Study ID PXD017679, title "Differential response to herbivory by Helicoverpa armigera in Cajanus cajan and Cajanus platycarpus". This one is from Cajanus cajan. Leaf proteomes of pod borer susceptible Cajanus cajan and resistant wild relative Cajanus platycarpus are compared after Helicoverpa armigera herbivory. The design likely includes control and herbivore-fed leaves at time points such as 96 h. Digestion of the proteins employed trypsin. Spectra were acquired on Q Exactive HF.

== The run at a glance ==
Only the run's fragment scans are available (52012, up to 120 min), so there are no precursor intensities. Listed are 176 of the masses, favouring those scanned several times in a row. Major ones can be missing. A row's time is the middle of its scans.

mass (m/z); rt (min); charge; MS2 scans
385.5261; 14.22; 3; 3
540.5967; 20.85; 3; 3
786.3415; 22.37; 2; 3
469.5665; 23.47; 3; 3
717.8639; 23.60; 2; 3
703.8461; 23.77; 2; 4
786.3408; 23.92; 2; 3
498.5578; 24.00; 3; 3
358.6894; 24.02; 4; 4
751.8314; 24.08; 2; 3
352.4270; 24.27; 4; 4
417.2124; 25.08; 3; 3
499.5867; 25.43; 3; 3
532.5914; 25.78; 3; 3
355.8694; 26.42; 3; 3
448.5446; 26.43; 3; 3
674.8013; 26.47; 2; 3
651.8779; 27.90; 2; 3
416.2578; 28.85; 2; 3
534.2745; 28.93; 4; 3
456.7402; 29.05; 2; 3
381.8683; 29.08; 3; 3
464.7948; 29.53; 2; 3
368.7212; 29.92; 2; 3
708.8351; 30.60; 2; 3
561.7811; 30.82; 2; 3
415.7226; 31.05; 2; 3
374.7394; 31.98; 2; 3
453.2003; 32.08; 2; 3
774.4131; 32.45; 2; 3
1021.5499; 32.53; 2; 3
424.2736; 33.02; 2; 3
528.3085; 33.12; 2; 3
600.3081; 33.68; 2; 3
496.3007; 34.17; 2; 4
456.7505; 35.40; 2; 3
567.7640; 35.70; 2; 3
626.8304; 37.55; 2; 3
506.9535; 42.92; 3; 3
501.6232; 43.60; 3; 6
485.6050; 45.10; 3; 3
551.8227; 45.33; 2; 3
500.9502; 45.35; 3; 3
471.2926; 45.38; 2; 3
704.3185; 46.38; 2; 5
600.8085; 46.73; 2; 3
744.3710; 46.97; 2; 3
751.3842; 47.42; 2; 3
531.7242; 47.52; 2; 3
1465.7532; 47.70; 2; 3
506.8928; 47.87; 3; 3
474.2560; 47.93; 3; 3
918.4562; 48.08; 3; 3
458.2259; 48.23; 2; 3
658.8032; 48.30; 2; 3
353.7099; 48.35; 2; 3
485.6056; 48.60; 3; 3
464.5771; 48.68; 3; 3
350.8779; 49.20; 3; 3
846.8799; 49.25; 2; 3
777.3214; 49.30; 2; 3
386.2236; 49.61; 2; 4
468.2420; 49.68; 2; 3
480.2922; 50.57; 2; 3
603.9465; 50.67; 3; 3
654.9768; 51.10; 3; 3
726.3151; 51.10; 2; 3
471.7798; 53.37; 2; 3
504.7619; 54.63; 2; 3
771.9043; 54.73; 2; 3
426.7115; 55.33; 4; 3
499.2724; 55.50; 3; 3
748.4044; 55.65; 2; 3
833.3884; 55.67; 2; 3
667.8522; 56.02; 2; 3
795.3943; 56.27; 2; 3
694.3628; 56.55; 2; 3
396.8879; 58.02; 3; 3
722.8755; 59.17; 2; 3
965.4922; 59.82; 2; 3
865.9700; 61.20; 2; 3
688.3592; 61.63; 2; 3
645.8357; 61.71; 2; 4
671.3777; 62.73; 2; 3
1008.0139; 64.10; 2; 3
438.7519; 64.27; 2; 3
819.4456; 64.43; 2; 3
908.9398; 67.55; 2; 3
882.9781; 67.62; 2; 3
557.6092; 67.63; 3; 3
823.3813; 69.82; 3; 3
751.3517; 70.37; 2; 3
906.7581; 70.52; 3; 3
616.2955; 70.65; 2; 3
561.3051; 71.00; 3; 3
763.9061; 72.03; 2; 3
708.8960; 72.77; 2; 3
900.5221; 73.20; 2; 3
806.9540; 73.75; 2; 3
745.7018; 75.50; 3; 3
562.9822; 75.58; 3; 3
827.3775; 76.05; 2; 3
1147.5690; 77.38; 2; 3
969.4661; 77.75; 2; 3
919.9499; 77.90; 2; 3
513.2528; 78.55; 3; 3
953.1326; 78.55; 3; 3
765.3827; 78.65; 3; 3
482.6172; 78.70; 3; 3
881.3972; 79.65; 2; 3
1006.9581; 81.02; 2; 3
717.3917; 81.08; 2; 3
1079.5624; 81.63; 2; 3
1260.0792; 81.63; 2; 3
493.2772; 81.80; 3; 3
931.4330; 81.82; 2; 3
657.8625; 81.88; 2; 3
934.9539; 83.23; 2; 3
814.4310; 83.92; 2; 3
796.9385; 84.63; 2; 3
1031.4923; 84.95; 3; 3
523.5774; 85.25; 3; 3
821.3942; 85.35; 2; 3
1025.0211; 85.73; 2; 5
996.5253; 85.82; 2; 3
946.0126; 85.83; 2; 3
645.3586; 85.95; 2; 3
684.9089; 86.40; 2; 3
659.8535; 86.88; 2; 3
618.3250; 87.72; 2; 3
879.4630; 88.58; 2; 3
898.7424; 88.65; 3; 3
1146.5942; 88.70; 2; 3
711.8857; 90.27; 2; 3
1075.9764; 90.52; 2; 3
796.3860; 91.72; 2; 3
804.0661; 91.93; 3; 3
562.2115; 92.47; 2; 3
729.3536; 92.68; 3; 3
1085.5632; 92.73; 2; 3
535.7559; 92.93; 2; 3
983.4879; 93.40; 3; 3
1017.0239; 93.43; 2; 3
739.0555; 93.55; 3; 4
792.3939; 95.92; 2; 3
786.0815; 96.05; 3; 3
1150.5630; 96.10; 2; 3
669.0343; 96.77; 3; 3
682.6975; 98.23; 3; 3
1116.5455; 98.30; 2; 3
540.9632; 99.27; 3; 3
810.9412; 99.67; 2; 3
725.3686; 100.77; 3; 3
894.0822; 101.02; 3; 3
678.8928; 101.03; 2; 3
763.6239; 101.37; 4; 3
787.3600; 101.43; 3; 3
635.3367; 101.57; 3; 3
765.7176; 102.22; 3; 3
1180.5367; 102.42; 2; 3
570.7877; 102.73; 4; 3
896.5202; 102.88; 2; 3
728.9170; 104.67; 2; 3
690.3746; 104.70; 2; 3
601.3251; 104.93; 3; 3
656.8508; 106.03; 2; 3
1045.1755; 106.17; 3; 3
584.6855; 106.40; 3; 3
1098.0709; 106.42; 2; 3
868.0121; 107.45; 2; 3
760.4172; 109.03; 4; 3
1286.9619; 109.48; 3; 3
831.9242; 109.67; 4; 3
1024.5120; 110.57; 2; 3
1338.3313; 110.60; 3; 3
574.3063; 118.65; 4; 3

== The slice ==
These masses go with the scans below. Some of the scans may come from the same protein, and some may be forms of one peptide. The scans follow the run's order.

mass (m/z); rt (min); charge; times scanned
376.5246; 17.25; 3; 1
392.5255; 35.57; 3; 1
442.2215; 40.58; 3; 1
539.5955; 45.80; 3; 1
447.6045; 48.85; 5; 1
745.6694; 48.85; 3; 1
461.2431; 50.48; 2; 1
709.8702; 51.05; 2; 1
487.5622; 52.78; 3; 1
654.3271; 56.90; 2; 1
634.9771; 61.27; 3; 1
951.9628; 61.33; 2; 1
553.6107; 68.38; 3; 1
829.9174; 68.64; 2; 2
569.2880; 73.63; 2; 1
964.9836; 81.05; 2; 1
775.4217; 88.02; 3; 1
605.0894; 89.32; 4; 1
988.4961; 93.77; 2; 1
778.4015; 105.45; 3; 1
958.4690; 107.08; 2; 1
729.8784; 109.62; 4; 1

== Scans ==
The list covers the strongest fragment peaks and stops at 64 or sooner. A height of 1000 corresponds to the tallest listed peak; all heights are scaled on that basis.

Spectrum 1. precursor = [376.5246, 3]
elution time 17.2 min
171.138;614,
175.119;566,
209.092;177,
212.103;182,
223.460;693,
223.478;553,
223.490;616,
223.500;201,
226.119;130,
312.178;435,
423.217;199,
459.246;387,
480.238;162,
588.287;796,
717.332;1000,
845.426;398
Peptide call: APNKEEFHR
Confidence: very high
Peak labels:
175.12 → y_1
212.10 → internal-PN
312.18 → y_2
423.22 → y_6^2
459.25 → y_3
480.24 → y_7^2
588.29 → y_4
717.33 → y_5
845.43 → y_6

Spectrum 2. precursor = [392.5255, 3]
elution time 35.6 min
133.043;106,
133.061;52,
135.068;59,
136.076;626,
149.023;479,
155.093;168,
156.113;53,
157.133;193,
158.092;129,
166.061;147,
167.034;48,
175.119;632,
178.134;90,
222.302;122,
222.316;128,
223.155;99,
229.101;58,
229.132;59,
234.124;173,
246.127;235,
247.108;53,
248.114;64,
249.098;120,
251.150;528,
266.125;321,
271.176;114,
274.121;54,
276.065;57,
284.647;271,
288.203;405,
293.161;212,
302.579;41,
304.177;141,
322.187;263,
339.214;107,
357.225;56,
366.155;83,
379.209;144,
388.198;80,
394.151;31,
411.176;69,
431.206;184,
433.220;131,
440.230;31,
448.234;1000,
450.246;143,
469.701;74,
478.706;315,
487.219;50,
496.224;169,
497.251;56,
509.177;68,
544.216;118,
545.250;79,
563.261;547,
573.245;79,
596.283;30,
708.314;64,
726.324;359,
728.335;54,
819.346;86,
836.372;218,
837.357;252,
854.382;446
Peptide call: ALHQYDC[+57.0215]LR
Confidence: very high
Peak labels:
133.04 → immonium C(cam)
136.08 → immonium Y
157.13 → a_2
158.09 → y_1-NH3
175.12 → y_1
223.16 → internal-LH-CO
246.13 → internal-C[+57.0215]L-CO
251.15 → internal-LH
266.13 → internal-HQ
271.18 → y_2-NH3
274.12 → internal-C[+57.0215]L
276.07 → internal-DC[+57.0215]
288.20 → y_2
304.18 → b_3-H2O
322.19 → b_3
379.21 → internal-LHQ
431.21 → y_3-NH3
433.22 → b_4-NH3
448.23 → y_3
450.25 → b_4
487.22 → y_7-H2O^2
496.22 → y_7^2
544.22 → internal-HQYD
545.25 → y_4-H2O
563.26 → y_4
596.28 → b_5-NH3
708.31 → y_5-H2O
726.32 → y_5
728.34 → b_6
836.37 → y_6-H2O
837.36 → y_6-NH3
854.38 → y_6

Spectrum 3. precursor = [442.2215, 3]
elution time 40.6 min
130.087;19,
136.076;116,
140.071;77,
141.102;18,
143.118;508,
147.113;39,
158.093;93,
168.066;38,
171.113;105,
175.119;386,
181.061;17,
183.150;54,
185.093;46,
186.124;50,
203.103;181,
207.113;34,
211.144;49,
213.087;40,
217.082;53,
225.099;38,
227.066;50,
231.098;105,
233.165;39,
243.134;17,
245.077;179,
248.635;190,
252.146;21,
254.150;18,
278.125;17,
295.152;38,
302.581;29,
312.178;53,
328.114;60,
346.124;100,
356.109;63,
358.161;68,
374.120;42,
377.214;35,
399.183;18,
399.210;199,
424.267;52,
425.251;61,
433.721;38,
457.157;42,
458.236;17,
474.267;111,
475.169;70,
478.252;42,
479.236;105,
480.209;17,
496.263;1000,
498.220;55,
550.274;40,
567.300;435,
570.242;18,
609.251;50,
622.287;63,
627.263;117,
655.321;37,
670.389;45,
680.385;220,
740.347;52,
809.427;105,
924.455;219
Peptide call: GLTEDELAPSHR
Confidence: very high
Peak labels:
143.12 → a_2
158.09 → y_1-NH3
171.11 → b_2
175.12 → y_1
185.09 → internal-PS
203.10 → internal-TE-CO
213.09 → internal-TE-H2O
217.08 → internal-ED-CO
225.10 → internal-SH
227.07 → internal-ED-H2O
231.10 → internal-TE
243.13 → internal-EL
245.08 → internal-ED
248.64 → y_4^2
254.15 → b_3-H2O
295.15 → y_2-NH3
312.18 → y_2
328.11 → internal-TED-H2O
346.12 → internal-TED
356.11 → internal-EDE-H2O
358.16 → internal-DEL
374.12 → internal-EDE
399.21 → y_3
475.17 → internal-TEDE
478.25 → y_4-H2O
479.24 → y_4-NH3
496.26 → y_4
498.22 → b_5-H2O
550.27 → y_5-NH3
567.30 → y_5
627.26 → b_6-H2O
680.39 → y_6
740.35 → b_7-H2O
809.43 → y_7
924.46 → y_8

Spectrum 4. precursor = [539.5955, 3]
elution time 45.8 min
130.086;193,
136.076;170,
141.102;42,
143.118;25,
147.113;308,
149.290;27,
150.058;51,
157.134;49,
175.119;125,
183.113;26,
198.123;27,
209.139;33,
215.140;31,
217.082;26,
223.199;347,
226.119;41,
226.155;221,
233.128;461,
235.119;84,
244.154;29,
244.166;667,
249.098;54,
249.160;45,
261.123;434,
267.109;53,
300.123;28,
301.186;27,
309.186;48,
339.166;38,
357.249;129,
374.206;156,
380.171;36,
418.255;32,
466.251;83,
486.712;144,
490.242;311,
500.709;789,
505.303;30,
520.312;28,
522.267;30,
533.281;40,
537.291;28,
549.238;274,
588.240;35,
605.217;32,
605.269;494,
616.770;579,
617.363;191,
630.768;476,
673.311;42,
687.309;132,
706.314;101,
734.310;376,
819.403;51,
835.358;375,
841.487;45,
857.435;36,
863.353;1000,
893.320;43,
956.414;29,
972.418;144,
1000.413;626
Peptide call: RAFDDEEHPYLPK
Confidence: very high
Peak labels:
130.09 → y_1-NH3
136.08 → immonium Y
147.11 → y_1
226.16 → y_2-H2O
233.13 → internal-PY-CO
235.12 → internal-HP
244.17 → y_2
249.10 → internal-EH-H2O
261.12 → internal-PY
267.11 → internal-EH
309.19 → y_5^2
357.25 → y_3
374.21 → internal-PYL
490.24 → b_4
500.71 → b_8^2
520.31 → y_4
549.24 → b_9^2
588.24 → b_5-NH3
605.27 → b_5
617.36 → y_5
630.77 → b_10^2
687.31 → b_11^2
706.31 → a_6
734.31 → b_6
835.36 → a_7
863.35 → b_7
972.42 → a_8
1000.41 → b_8

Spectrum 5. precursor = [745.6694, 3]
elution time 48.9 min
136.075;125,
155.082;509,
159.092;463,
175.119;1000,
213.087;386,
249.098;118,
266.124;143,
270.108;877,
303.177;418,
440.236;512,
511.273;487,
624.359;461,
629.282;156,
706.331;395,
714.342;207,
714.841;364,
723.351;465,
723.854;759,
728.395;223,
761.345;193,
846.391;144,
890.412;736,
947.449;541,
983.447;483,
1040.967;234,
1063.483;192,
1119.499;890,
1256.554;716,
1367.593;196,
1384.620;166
Peptide call: GPDWSGLHQHGDC[+57.0215]YLAHQR picked at isotope +1
Confidence: very high
Peak labels:
136.08 → immonium Y
155.08 → b_2
159.09 → immonium W
175.12 → y_1
213.09 → internal-PD
266.12 → internal-HQ
270.11 → b_3
303.18 → y_2
440.24 → y_3
511.27 → y_4
624.36 → y_5
761.35 → y_12^2
846.39 → y_14^2
947.45 → y_7
1119.50 → y_9
1256.55 → y_10
1367.59 → y_11-NH3
1384.62 → y_11

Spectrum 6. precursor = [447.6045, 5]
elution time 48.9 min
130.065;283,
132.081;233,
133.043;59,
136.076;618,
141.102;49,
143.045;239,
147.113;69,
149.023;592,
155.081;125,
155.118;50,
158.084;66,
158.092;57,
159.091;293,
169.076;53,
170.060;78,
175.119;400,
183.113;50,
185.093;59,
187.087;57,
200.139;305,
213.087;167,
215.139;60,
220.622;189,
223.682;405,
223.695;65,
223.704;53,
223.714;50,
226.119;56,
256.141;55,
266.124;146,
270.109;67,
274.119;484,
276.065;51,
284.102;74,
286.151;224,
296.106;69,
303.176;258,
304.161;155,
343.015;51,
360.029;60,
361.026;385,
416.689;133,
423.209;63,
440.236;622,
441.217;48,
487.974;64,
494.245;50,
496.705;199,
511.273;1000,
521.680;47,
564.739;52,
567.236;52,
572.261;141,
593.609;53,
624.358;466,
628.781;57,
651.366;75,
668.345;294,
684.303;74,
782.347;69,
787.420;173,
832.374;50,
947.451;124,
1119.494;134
Peptide call: GPDWSGLHQHGDC[+57.0215]YLAHQR
Confidence: very high
Peak labels:
133.04 → immonium C(cam)
136.08 → immonium Y
155.08 → b_2
158.09 → y_1-NH3
159.09 → immonium W
175.12 → y_1
185.09 → internal-PD-CO
213.09 → internal-PD
220.62 → y_3^2
256.14 → y_4^2
266.12 → internal-HQ
270.11 → b_3
274.12 → internal-WS
276.07 → internal-DC[+57.0215]
286.15 → y_2-NH3
303.18 → y_2
416.69 → b_8-H2O^2
423.21 → y_3-NH3
440.24 → y_3
494.25 → y_4-NH3
511.27 → y_4
593.61 → y_15^3
624.36 → y_5
628.78 → y_10^2
684.30 → y_11-NH3^2
787.42 → y_6
832.37 → b_8-H2O
947.45 → y_7
1119.49 → y_9

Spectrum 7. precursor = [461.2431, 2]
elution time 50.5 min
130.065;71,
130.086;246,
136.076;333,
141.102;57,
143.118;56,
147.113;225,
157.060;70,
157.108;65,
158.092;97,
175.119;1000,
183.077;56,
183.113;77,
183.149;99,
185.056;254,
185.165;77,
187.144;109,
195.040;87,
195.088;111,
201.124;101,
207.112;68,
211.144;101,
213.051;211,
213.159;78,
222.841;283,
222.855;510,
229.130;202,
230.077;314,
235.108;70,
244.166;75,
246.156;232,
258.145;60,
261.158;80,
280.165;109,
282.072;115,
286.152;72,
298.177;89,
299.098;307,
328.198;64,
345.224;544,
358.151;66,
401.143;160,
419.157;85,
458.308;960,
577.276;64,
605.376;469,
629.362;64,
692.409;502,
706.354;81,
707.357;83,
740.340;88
Peptide call: DNSFIVAR
Confidence: very high
Peak labels:
157.11 → y_1-H2O
158.09 → y_1-NH3
175.12 → y_1
185.17 → internal-IV-CO
207.11 → internal-SF-CO
213.05 → b_2-NH3
213.16 → internal-IV
229.13 → y_2-NH3
230.08 → b_2
235.11 → internal-SF
246.16 → y_2
261.16 → internal-FI
299.10 → b_3-H2O
328.20 → y_3-NH3
345.22 → y_3
458.31 → y_4
605.38 → y_5
692.41 → y_6

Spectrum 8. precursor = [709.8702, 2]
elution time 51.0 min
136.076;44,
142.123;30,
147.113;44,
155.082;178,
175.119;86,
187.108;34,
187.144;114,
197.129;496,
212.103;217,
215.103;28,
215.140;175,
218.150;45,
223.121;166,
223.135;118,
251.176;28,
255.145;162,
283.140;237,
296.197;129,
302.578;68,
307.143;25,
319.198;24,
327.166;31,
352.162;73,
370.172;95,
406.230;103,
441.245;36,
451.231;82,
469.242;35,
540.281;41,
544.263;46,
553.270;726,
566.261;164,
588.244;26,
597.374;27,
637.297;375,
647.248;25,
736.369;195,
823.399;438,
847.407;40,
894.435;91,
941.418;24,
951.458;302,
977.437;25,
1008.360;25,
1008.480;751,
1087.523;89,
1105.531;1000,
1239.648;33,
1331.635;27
Peptide call: LTVPGGASVAC[+57.0215]STAK
Confidence: very high
Peak labels:
147.11 → y_1
155.08 → internal-PG
187.11 → internal-SV
187.14 → a_2
197.13 → b_2-H2O
212.10 → internal-PGG
215.14 → b_2
218.15 → y_2
283.14 → internal-PGGA
296.20 → b_3-H2O
319.20 → y_3
370.17 → internal-PGGAS
406.23 → y_4
469.24 → internal-PGGASV
544.26 → y_12-H2O^2
553.27 → y_12^2
566.26 → y_5
637.30 → y_6
736.37 → y_7
823.40 → y_8
894.44 → y_9
951.46 → y_10
1008.48 → y_11
1087.52 → y_12-H2O
1105.53 → y_12

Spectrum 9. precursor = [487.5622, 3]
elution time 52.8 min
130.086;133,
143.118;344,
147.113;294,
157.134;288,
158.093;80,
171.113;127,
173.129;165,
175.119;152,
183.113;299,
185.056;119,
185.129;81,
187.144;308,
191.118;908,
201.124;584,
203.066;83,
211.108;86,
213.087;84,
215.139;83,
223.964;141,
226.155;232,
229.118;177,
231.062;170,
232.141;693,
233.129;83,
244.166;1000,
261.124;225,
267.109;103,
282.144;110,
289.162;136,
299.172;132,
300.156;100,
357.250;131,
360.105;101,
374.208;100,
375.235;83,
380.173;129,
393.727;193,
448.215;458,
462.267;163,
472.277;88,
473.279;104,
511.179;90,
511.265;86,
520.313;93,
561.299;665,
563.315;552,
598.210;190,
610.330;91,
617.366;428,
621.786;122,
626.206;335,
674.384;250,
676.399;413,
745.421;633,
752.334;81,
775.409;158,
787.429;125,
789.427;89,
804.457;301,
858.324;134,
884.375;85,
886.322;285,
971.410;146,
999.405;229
Compared with scan 4, this peptide measures about 156.10 Da lighter. Recurring here: scan 4's y_1, y_2, y_3, y_4 and y_5.
Peptide call: AFDDEEHPYLPK
Confidence: very high
Peak labels:
130.09 → y_1-NH3
147.11 → y_1
191.12 → a_2
226.16 → y_2-H2O
244.17 → y_2
357.25 → y_3
360.11 → internal-DDE
374.21 → internal-PYL
511.18 → internal-DEEH
511.27 → internal-HPYL
520.31 → y_4
617.37 → y_5
621.79 → y_10^2
Probable co-eluting peptide: EVALLTDGR (2+), giving y_1 175.12, b_2 229.12, y_2 232.14, b_3 300.16, y_4 448.22, y_5 561.30, y_6 674.38, y_7 745.42

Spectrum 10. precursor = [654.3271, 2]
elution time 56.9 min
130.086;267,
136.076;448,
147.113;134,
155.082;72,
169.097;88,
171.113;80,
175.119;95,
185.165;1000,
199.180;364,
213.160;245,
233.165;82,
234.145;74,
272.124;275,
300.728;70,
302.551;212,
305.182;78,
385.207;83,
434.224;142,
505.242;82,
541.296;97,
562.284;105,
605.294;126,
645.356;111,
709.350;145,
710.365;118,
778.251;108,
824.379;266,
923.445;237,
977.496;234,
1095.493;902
Peptide call: LVGDVDFQEASK
Confidence: very high
Peak labels:
130.09 → y_1-NH3
147.11 → y_1
185.17 → a_2
213.16 → b_2
234.15 → y_2
272.12 → internal-VGD
305.18 → y_3
385.21 → b_4
434.22 → y_4
562.28 → y_5
709.35 → y_6
824.38 → y_7
923.45 → y_8
1095.49 → y_10

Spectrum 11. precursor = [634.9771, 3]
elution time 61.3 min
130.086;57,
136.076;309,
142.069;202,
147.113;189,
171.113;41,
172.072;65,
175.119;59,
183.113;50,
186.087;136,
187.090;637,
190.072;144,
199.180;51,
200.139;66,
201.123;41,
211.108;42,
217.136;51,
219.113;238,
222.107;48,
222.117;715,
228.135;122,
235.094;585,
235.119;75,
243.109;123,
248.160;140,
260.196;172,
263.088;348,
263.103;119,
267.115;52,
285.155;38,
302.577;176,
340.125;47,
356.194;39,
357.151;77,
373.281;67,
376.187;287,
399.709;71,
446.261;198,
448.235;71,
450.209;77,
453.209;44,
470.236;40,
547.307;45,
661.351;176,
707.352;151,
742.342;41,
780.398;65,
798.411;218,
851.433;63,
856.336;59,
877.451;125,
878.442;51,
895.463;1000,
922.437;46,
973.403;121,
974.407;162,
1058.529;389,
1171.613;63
Peptide call: MMLNAGNIYPHNTPTTK
Confidence: very high
Peak labels:
130.09 → y_1-NH3
136.08 → immonium Y
147.11 → y_1
172.07 → internal-GN
186.09 → internal-NA
200.14 → internal-LN-CO
228.14 → internal-LN
235.09 → a_2
235.12 → internal-PH
243.11 → internal-NAG
248.16 → y_2
263.09 → b_2
285.16 → internal-GNI
356.19 → internal-LNAG
357.15 → internal-NAGN
399.71 → y_7^2
446.26 → y_4
448.24 → y_8^2
450.21 → internal-PHNT
547.31 → y_5
661.35 → y_6
707.35 → y_13^2
780.40 → y_7-H2O
798.41 → y_7
877.45 → y_8-H2O
878.44 → y_8-NH3
895.46 → y_8
1058.53 → y_9
1171.61 → y_10

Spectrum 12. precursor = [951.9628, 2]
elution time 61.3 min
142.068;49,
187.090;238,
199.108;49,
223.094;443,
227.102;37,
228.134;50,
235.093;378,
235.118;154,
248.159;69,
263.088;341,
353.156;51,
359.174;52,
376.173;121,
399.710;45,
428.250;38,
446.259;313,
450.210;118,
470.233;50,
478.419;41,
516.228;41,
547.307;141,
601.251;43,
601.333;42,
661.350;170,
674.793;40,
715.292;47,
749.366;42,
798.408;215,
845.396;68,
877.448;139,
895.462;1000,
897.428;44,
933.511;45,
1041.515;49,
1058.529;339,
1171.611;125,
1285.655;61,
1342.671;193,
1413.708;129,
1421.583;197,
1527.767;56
The same neutral mass as scan 11, in a different charge state and at about the same time. Shared peaks include that scan's y_2, y_4, y_5, y_6, y_7, y_8, y_9 and y_10.
Peptide call: MMLNAGNIYPHNTPTTK
Confidence: very high
Peak labels:
199.11 → internal-TP
228.13 → internal-LN
235.09 → a_2
235.12 → internal-PH
248.16 → y_2
263.09 → b_2
353.16 → internal-HNT
359.17 → internal-MLN
376.17 → b_3
428.25 → y_4-H2O
446.26 → y_4
450.21 → internal-PHNT
547.31 → y_5
601.25 → b_6-NH3
661.35 → y_6
715.29 → b_7-NH3
798.41 → y_7
845.40 → b_8
877.45 → y_8-H2O
895.46 → y_8
1058.53 → y_9
1171.61 → y_10
1285.66 → y_11
1342.67 → y_12
1413.71 → y_13
1527.77 → y_14

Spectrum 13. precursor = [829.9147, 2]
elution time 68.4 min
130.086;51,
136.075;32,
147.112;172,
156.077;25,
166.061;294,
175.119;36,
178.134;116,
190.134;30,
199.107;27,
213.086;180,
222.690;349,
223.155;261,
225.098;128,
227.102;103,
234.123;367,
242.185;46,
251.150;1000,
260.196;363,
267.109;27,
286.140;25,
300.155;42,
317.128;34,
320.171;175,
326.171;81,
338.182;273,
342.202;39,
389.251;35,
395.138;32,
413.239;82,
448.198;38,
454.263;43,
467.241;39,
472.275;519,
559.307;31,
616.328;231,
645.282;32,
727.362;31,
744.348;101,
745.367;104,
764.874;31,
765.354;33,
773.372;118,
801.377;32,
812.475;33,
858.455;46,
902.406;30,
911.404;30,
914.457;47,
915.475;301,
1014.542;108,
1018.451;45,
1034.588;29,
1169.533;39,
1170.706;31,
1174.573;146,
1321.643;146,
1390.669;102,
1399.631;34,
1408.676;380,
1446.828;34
Peptide call: LHSFC[+57.0215]VGLEGSPDLK
Confidence: very high
Peak labels:
130.09 → y_1-NH3
147.11 → y_1
213.09 → internal-PD
223.16 → a_2
225.10 → internal-HS
242.19 → y_2-H2O
251.15 → b_2
260.20 → y_2
300.16 → internal-GLE
317.13 → internal-C[+57.0215]VG
320.17 → b_3-H2O
326.17 → internal-PDL
338.18 → b_3
395.14 → internal-SFC[+57.0215]
454.26 → y_4-H2O
467.24 → b_4-H2O
472.28 → y_4
559.31 → y_5
616.33 → y_6
645.28 → b_5
727.36 → y_7-H2O
744.35 → b_6
745.37 → y_7
773.37 → y_14^2
801.38 → b_7
858.46 → y_8
914.46 → b_8
915.48 → y_9
1014.54 → y_10
1169.53 → b_11-H2O
1174.57 → y_11
1321.64 → y_12
1390.67 → y_13-H2O
1399.63 → b_13
1408.68 → y_13

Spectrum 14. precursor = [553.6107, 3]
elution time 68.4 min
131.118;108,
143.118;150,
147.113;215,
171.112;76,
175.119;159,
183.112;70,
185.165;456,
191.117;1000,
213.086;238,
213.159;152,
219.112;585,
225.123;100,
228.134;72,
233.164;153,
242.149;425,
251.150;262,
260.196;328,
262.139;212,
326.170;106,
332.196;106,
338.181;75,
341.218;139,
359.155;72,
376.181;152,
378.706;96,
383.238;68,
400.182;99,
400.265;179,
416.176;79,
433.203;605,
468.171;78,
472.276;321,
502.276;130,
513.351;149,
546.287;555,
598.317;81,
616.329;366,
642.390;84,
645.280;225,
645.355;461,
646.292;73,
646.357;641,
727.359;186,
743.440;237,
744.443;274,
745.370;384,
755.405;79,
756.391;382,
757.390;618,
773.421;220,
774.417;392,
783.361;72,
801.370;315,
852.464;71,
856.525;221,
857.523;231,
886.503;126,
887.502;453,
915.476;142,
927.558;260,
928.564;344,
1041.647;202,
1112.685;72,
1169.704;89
Same neutral mass as scan 13, in a different charge state and at about the same time. The peaks in common include scan 13's b_5, b_7, y_1, y_2, y_4, y_6, y_7 and y_9.
Peptide call: LHSFC[+57.0215]VGLEGSPDLK
Confidence: very high
Peak labels:
147.11 → y_1
251.15 → b_2
260.20 → y_2
338.18 → b_3
472.28 → y_4
598.32 → y_6-H2O
616.33 → y_6
645.28 → b_5
727.36 → y_7-H2O
745.37 → y_7
783.36 → b_7-H2O
801.37 → b_7
915.48 → y_9

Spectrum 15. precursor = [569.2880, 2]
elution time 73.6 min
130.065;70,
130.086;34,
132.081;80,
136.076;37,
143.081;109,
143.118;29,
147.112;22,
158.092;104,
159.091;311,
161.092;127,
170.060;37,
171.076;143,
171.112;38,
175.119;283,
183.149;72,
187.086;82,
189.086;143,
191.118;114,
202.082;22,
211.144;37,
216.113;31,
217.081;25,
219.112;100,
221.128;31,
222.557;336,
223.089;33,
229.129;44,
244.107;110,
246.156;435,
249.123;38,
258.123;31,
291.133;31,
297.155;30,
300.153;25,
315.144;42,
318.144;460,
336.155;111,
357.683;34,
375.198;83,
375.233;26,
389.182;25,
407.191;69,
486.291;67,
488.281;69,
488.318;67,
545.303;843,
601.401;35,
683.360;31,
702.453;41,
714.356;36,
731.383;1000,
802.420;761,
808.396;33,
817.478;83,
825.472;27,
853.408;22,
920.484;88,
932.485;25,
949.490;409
Peptide call: STFAWGLEAR
Confidence: very high
Peak labels:
143.12 → internal-GL-CO
158.09 → y_1-NH3
159.09 → immonium W
161.09 → a_2
171.08 → b_2-H2O
171.11 → internal-GL
175.12 → y_1
189.09 → b_2
191.12 → internal-FA-CO
216.11 → internal-WG-CO
219.11 → internal-FA
221.13 → internal-TF-CO
229.13 → y_2-NH3
244.11 → internal-WG
246.16 → y_2
249.12 → internal-TF
258.12 → internal-AW
300.15 → internal-GLE
315.14 → internal-AWG
318.14 → b_3-H2O
336.16 → b_3
357.68 → y_6-NH3^2
375.20 → y_3
389.18 → b_4-H2O
407.19 → b_4
488.28 → y_4
545.30 → y_5
714.36 → y_6-NH3
731.38 → y_6
802.42 → y_7
949.49 → y_8

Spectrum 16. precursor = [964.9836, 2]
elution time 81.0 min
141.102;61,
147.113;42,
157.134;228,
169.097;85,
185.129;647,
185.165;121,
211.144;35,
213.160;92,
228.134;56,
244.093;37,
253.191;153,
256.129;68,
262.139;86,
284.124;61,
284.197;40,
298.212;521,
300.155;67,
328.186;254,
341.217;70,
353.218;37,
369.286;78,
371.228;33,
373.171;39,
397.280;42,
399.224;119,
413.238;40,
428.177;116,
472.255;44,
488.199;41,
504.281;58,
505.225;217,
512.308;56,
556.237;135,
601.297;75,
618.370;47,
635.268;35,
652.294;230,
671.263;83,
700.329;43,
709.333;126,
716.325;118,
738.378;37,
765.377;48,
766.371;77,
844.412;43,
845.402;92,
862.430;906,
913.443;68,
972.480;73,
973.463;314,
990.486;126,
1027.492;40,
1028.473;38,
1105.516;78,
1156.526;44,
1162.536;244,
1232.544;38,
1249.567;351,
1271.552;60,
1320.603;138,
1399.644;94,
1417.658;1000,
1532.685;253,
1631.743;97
Peptide call: LAIVDPASGDQPLFNEDK
Confidence: very high
Peak labels:
141.10 → internal-PA-CO
147.11 → y_1
157.13 → a_2
169.10 → internal-PA
185.13 → b_2
185.17 → internal-IV-CO
211.14 → internal-PL
213.16 → internal-IV
244.09 → internal-DQ
256.13 → internal-PAS
262.14 → y_2
284.12 → internal-DPA
284.20 → internal-AIV
298.21 → b_3
328.19 → internal-IVD
369.29 → a_4
373.17 → y_3-H2O
397.28 → b_4
399.22 → internal-AIVD
428.18 → internal-PASGD
472.26 → internal-PLFN
488.20 → y_4-NH3
505.23 → y_4
512.31 → b_5
556.24 → internal-PASGDQ
601.30 → internal-PLFNE
635.27 → y_5-NH3
652.29 → y_5
700.33 → y_13-H2O^2
709.33 → y_13^2
716.33 → internal-PLFNED
765.38 → y_6
844.41 → y_7-H2O
845.40 → y_7-NH3
862.43 → y_7
972.48 → y_8-H2O
973.46 → y_8-NH3
990.49 → y_8
1105.52 → y_9
1162.54 → y_10
1232.54 → y_11-NH3
1249.57 → y_11
1320.60 → y_12
1399.64 → y_13-H2O
1417.66 → y_13
1532.69 → y_14
1631.74 → y_15

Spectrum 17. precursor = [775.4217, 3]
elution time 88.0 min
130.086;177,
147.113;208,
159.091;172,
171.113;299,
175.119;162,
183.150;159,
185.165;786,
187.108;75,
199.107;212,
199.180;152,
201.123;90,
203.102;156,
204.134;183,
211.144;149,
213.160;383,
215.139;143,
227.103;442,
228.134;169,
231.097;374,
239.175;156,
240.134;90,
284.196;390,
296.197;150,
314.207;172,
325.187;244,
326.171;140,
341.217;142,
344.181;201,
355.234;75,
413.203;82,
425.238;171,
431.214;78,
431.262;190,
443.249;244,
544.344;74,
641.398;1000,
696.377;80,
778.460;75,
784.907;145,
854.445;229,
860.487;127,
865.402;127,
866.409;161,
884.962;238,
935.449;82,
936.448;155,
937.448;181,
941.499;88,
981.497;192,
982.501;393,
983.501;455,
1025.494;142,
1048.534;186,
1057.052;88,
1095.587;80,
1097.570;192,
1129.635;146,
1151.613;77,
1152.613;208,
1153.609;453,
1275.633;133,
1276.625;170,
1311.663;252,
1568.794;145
Peptide call: VLTEISIEKDVDGFHPLNIGK
Confidence: very high
Peak labels:
130.09 → y_1-NH3
147.11 → y_1
185.17 → a_2
187.11 → y_2-NH3
204.13 → y_2
213.16 → b_2
296.20 → b_3-H2O
314.21 → b_3
325.19 → internal-PLN
326.17 → internal-LTE-H2O
341.22 → internal-LNI
344.18 → internal-LTE
425.24 → b_4-H2O
431.21 → internal-TEIS
431.26 → y_4
443.25 → b_4
544.34 → y_5
641.40 → y_6
778.46 → y_7
784.91 → y_14^2
884.96 → y_16^2
941.50 → y_17^2
1097.57 → y_10
1311.66 → y_12
1568.79 → y_14

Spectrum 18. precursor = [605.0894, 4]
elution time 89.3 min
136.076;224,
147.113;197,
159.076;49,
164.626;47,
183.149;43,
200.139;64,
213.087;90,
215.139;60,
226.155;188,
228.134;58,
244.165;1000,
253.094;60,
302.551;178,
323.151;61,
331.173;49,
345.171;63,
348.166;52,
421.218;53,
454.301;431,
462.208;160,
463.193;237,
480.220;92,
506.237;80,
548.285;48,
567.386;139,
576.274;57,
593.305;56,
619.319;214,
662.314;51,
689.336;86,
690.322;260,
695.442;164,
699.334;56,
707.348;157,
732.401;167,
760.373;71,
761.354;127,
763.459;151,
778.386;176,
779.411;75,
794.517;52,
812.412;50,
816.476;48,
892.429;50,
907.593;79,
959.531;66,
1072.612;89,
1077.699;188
Peptide call: QVHDLNANPDVHGILVQLPLPK
Confidence: very high
Peak labels:
147.11 → y_1
200.14 → a_2
213.09 → internal-PD
226.16 → y_2-H2O
228.13 → b_2
244.17 → y_2
253.09 → internal-HD
345.17 → b_6-H2O^2
348.17 → b_3-NH3
454.30 → y_4
462.21 → b_4-H2O
463.19 → b_4-NH3
480.22 → b_4
506.24 → internal-PDVHG
567.39 → y_5
576.27 → b_5-NH3
593.31 → b_5
619.32 → internal-PDVHGI
662.31 → b_12-NH3^2
689.34 → b_6-H2O
690.32 → b_6-NH3
695.44 → y_6
699.33 → b_13^2
707.35 → b_6
760.37 → b_7-H2O
761.35 → b_7-NH3
763.46 → y_14^2
778.39 → b_7
794.52 → y_7
812.41 → b_15^2
892.43 → b_8
907.59 → y_8
1077.70 → y_10

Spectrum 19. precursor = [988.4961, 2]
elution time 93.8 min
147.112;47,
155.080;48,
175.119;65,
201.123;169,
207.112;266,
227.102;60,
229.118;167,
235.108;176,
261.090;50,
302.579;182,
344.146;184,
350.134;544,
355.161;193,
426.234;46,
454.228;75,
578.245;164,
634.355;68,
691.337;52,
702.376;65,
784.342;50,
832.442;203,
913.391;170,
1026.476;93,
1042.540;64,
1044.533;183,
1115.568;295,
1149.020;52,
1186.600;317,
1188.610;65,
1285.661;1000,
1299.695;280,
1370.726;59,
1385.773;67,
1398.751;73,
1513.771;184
Peptide call: unassigned

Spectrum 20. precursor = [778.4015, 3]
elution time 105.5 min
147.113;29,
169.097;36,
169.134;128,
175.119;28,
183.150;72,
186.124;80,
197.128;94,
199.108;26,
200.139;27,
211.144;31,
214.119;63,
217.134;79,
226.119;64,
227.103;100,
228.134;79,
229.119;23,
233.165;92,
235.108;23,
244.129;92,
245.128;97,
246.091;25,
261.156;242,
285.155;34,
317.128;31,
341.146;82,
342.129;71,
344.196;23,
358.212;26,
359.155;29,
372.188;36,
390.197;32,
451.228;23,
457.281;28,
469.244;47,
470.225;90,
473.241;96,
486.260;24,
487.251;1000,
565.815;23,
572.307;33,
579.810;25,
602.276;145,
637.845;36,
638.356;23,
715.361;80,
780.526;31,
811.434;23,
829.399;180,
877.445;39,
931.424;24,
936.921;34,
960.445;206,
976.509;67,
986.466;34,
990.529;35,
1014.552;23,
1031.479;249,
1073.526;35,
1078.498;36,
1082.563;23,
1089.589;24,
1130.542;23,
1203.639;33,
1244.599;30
Peptide call: VPFLDKEFINVAMNIDPENK
Confidence: very high
Peak labels:
147.11 → y_1
169.13 → a_2
186.12 → internal-NV-CO
197.13 → b_2
199.11 → internal-PE-CO
200.14 → internal-IN-CO
214.12 → internal-NV
217.13 → internal-PF-CO
227.10 → internal-PE
228.13 → internal-IN
229.12 → internal-LD
244.13 → y_4^2
245.13 → internal-PF
246.09 → internal-MN
261.16 → y_2
285.16 → internal-NVA
317.13 → internal-AMN
341.15 → internal-PEN
342.13 → internal-DPE
344.20 → b_3
358.21 → internal-PFL
372.19 → y_3-H2O
390.20 → y_3
457.28 → b_4
469.24 → y_4-H2O
470.23 → y_4-NH3
473.24 → internal-PFLD
487.25 → y_4
572.31 → b_5
602.28 → y_5
715.36 → y_6
811.43 → b_7-H2O
829.40 → y_7
960.45 → y_8
976.51 → b_8
1031.48 → y_9
1089.59 → b_9
1130.54 → y_10
1203.64 → b_10
1244.60 → y_11

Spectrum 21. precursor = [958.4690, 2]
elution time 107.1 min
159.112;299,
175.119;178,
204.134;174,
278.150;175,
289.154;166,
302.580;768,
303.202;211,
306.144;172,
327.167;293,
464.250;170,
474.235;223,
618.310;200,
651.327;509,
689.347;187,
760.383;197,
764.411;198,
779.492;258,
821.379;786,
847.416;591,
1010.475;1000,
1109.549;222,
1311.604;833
Peptide call: SVTGFLSDVYSAAADEVGK
Confidence: very high
Peak labels:
159.11 → a_2
204.13 → y_2
303.20 → y_3
306.14 → internal-TGF
327.17 → b_4-H2O
474.24 → b_5-H2O
618.31 → y_6
689.35 → y_7
760.38 → y_8
847.42 → y_9
1010.48 → y_10
1109.55 → y_11
1311.60 → y_13

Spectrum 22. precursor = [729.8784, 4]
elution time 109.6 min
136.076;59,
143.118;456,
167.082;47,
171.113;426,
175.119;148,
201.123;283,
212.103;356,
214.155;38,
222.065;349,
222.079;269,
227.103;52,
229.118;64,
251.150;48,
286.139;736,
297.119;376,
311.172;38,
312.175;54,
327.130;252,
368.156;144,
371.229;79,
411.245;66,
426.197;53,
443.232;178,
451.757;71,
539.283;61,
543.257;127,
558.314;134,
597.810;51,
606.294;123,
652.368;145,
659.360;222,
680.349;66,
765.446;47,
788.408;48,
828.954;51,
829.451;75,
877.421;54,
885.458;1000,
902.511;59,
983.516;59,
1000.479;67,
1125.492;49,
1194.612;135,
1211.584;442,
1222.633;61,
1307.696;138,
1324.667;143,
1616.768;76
Peptide call: GLDIPNVDLIIHYELPNDPETFVHR
Confidence: very high
Peak labels:
136.08 → immonium Y
143.12 → a_2
171.11 → b_2
175.12 → y_1
201.12 → internal-LD-CO
212.10 → internal-PN
227.10 → internal-PE
229.12 → internal-LD
251.15 → internal-IH
286.14 → b_3
311.17 → internal-PNV
312.18 → y_2
327.13 → internal-PND
411.25 → y_3
426.20 → internal-PNVD
443.23 → y_7^2
539.28 → internal-PNVDL
543.26 → internal-IHYE
558.31 → y_4
606.29 → y_10^2
652.37 → internal-PNVDLI
659.36 → y_5
788.41 → y_6
877.42 → y_14^2
885.46 → y_7
1000.48 → y_8
1211.58 → y_10
1324.67 → y_11
1616.77 → y_13

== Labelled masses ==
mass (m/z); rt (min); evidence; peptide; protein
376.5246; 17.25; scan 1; APNKEEFHR; Asparagine synthetase [glutamine-hydrolyzing] (A0A151QSE2)
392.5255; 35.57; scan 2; ALHQYDC[+57.0215]LR; Asparagine synthetase [glutamine-hydrolyzing] (A0A151QSE2)
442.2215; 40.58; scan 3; GLTEDELAPSHR; RNA helicase (A0A151TX92)
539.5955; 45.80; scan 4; RAFDDEEHPYLPK; Asparagine synthetase [glutamine-hydrolyzing] (A0A151QSE2)
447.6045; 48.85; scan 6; GPDWSGLHQHGDC[+57.0215]YLAHQR; Asparagine synthetase [glutamine-hydrolyzing] (A0A151QSE2)
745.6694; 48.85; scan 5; GPDWSGLHQHGDC[+57.0215]YLAHQR picked at isotope +1; Asparagine synthetase [glutamine-hydrolyzing] (A0A151QSE2)
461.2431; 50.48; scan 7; DNSFIVAR; Asparagine synthetase [glutamine-hydrolyzing] (A0A151QSE2)
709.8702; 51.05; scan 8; LTVPGGASVAC[+57.0215]STAK; Asparagine synthetase [glutamine-hydrolyzing] (A0A151QSE2)
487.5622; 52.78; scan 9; AFDDEEHPYLPK; Asparagine synthetase [glutamine-hydrolyzing] (A0A151QSE2)
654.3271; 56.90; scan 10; LVGDVDFQEASK; C-1-tetrahydrofolate synthase, cytoplasmic (A0A151S8D8)
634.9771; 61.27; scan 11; MMLNAGNIYPHNTPTTK; Asparagine synthetase [glutamine-hydrolyzing] (A0A151QSE2)
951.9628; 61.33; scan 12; MMLNAGNIYPHNTPTTK; Asparagine synthetase [glutamine-hydrolyzing] (A0A151QSE2)
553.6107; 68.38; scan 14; LHSFC[+57.0215]VGLEGSPDLK; Asparagine synthetase [glutamine-hydrolyzing] (A0A151QSE2)
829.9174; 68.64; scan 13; LHSFC[+57.0215]VGLEGSPDLK; Asparagine synthetase [glutamine-hydrolyzing] (A0A151QSE2)
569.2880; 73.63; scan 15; STFAWGLEAR; Asparagine synthetase [glutamine-hydrolyzing] (A0A151QSE2)
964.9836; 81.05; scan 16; LAIVDPASGDQPLFNEDK; Asparagine synthetase [glutamine-hydrolyzing] (A0A151QSE2)
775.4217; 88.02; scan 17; VLTEISIEKDVDGFHPLNIGK; C-1-tetrahydrofolate synthase, cytoplasmic (A0A151S8D8)
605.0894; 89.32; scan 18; QVHDLNANPDVHGILVQLPLPK; C-1-tetrahydrofolate synthase, cytoplasmic (A0A151S8D8)
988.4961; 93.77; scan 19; unlabelled; -
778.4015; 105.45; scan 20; VPFLDKEFINVAMNIDPENK; Asparagine synthetase [glutamine-hydrolyzing] (A0A151QSE2)
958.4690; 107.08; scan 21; SVTGFLSDVYSAAADEVGK; RNA helicase (A0A151TX92)
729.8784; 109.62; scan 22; GLDIPNVDLIIHYELPNDPETFVHR; RNA helicase (A0A151TX92)

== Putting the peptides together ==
- Scans 1, 2, 4, 5, 6, 7, 8, 9, 11, 12, 13, 14, 15, 16 and 20: 12 peptides of Asparagine synthetase [glutamine-hydrolyzing] (KK1_046000, A0A151QSE2). These scans cover residues 33-69, 131-138, 263-277, 359-367, 375-383, 387-416, 432-444, 478-494 and 513-527 of its 581 residues.
- Scans 3, 21 and 22: 3 peptides of RNA helicase (KK1_010968, A0A151TX92). These scans cover residues 167-178, 416-440 and 571-589 of its 763 residues.
- Scans 10, 17 and 18: 3 peptides of C-1-tetrahydrofolate synthase, cytoplasmic (KK1_027240, A0A151S8D8). These scans cover residues 81-102, 109-129 and 263-274 of its 310 residues.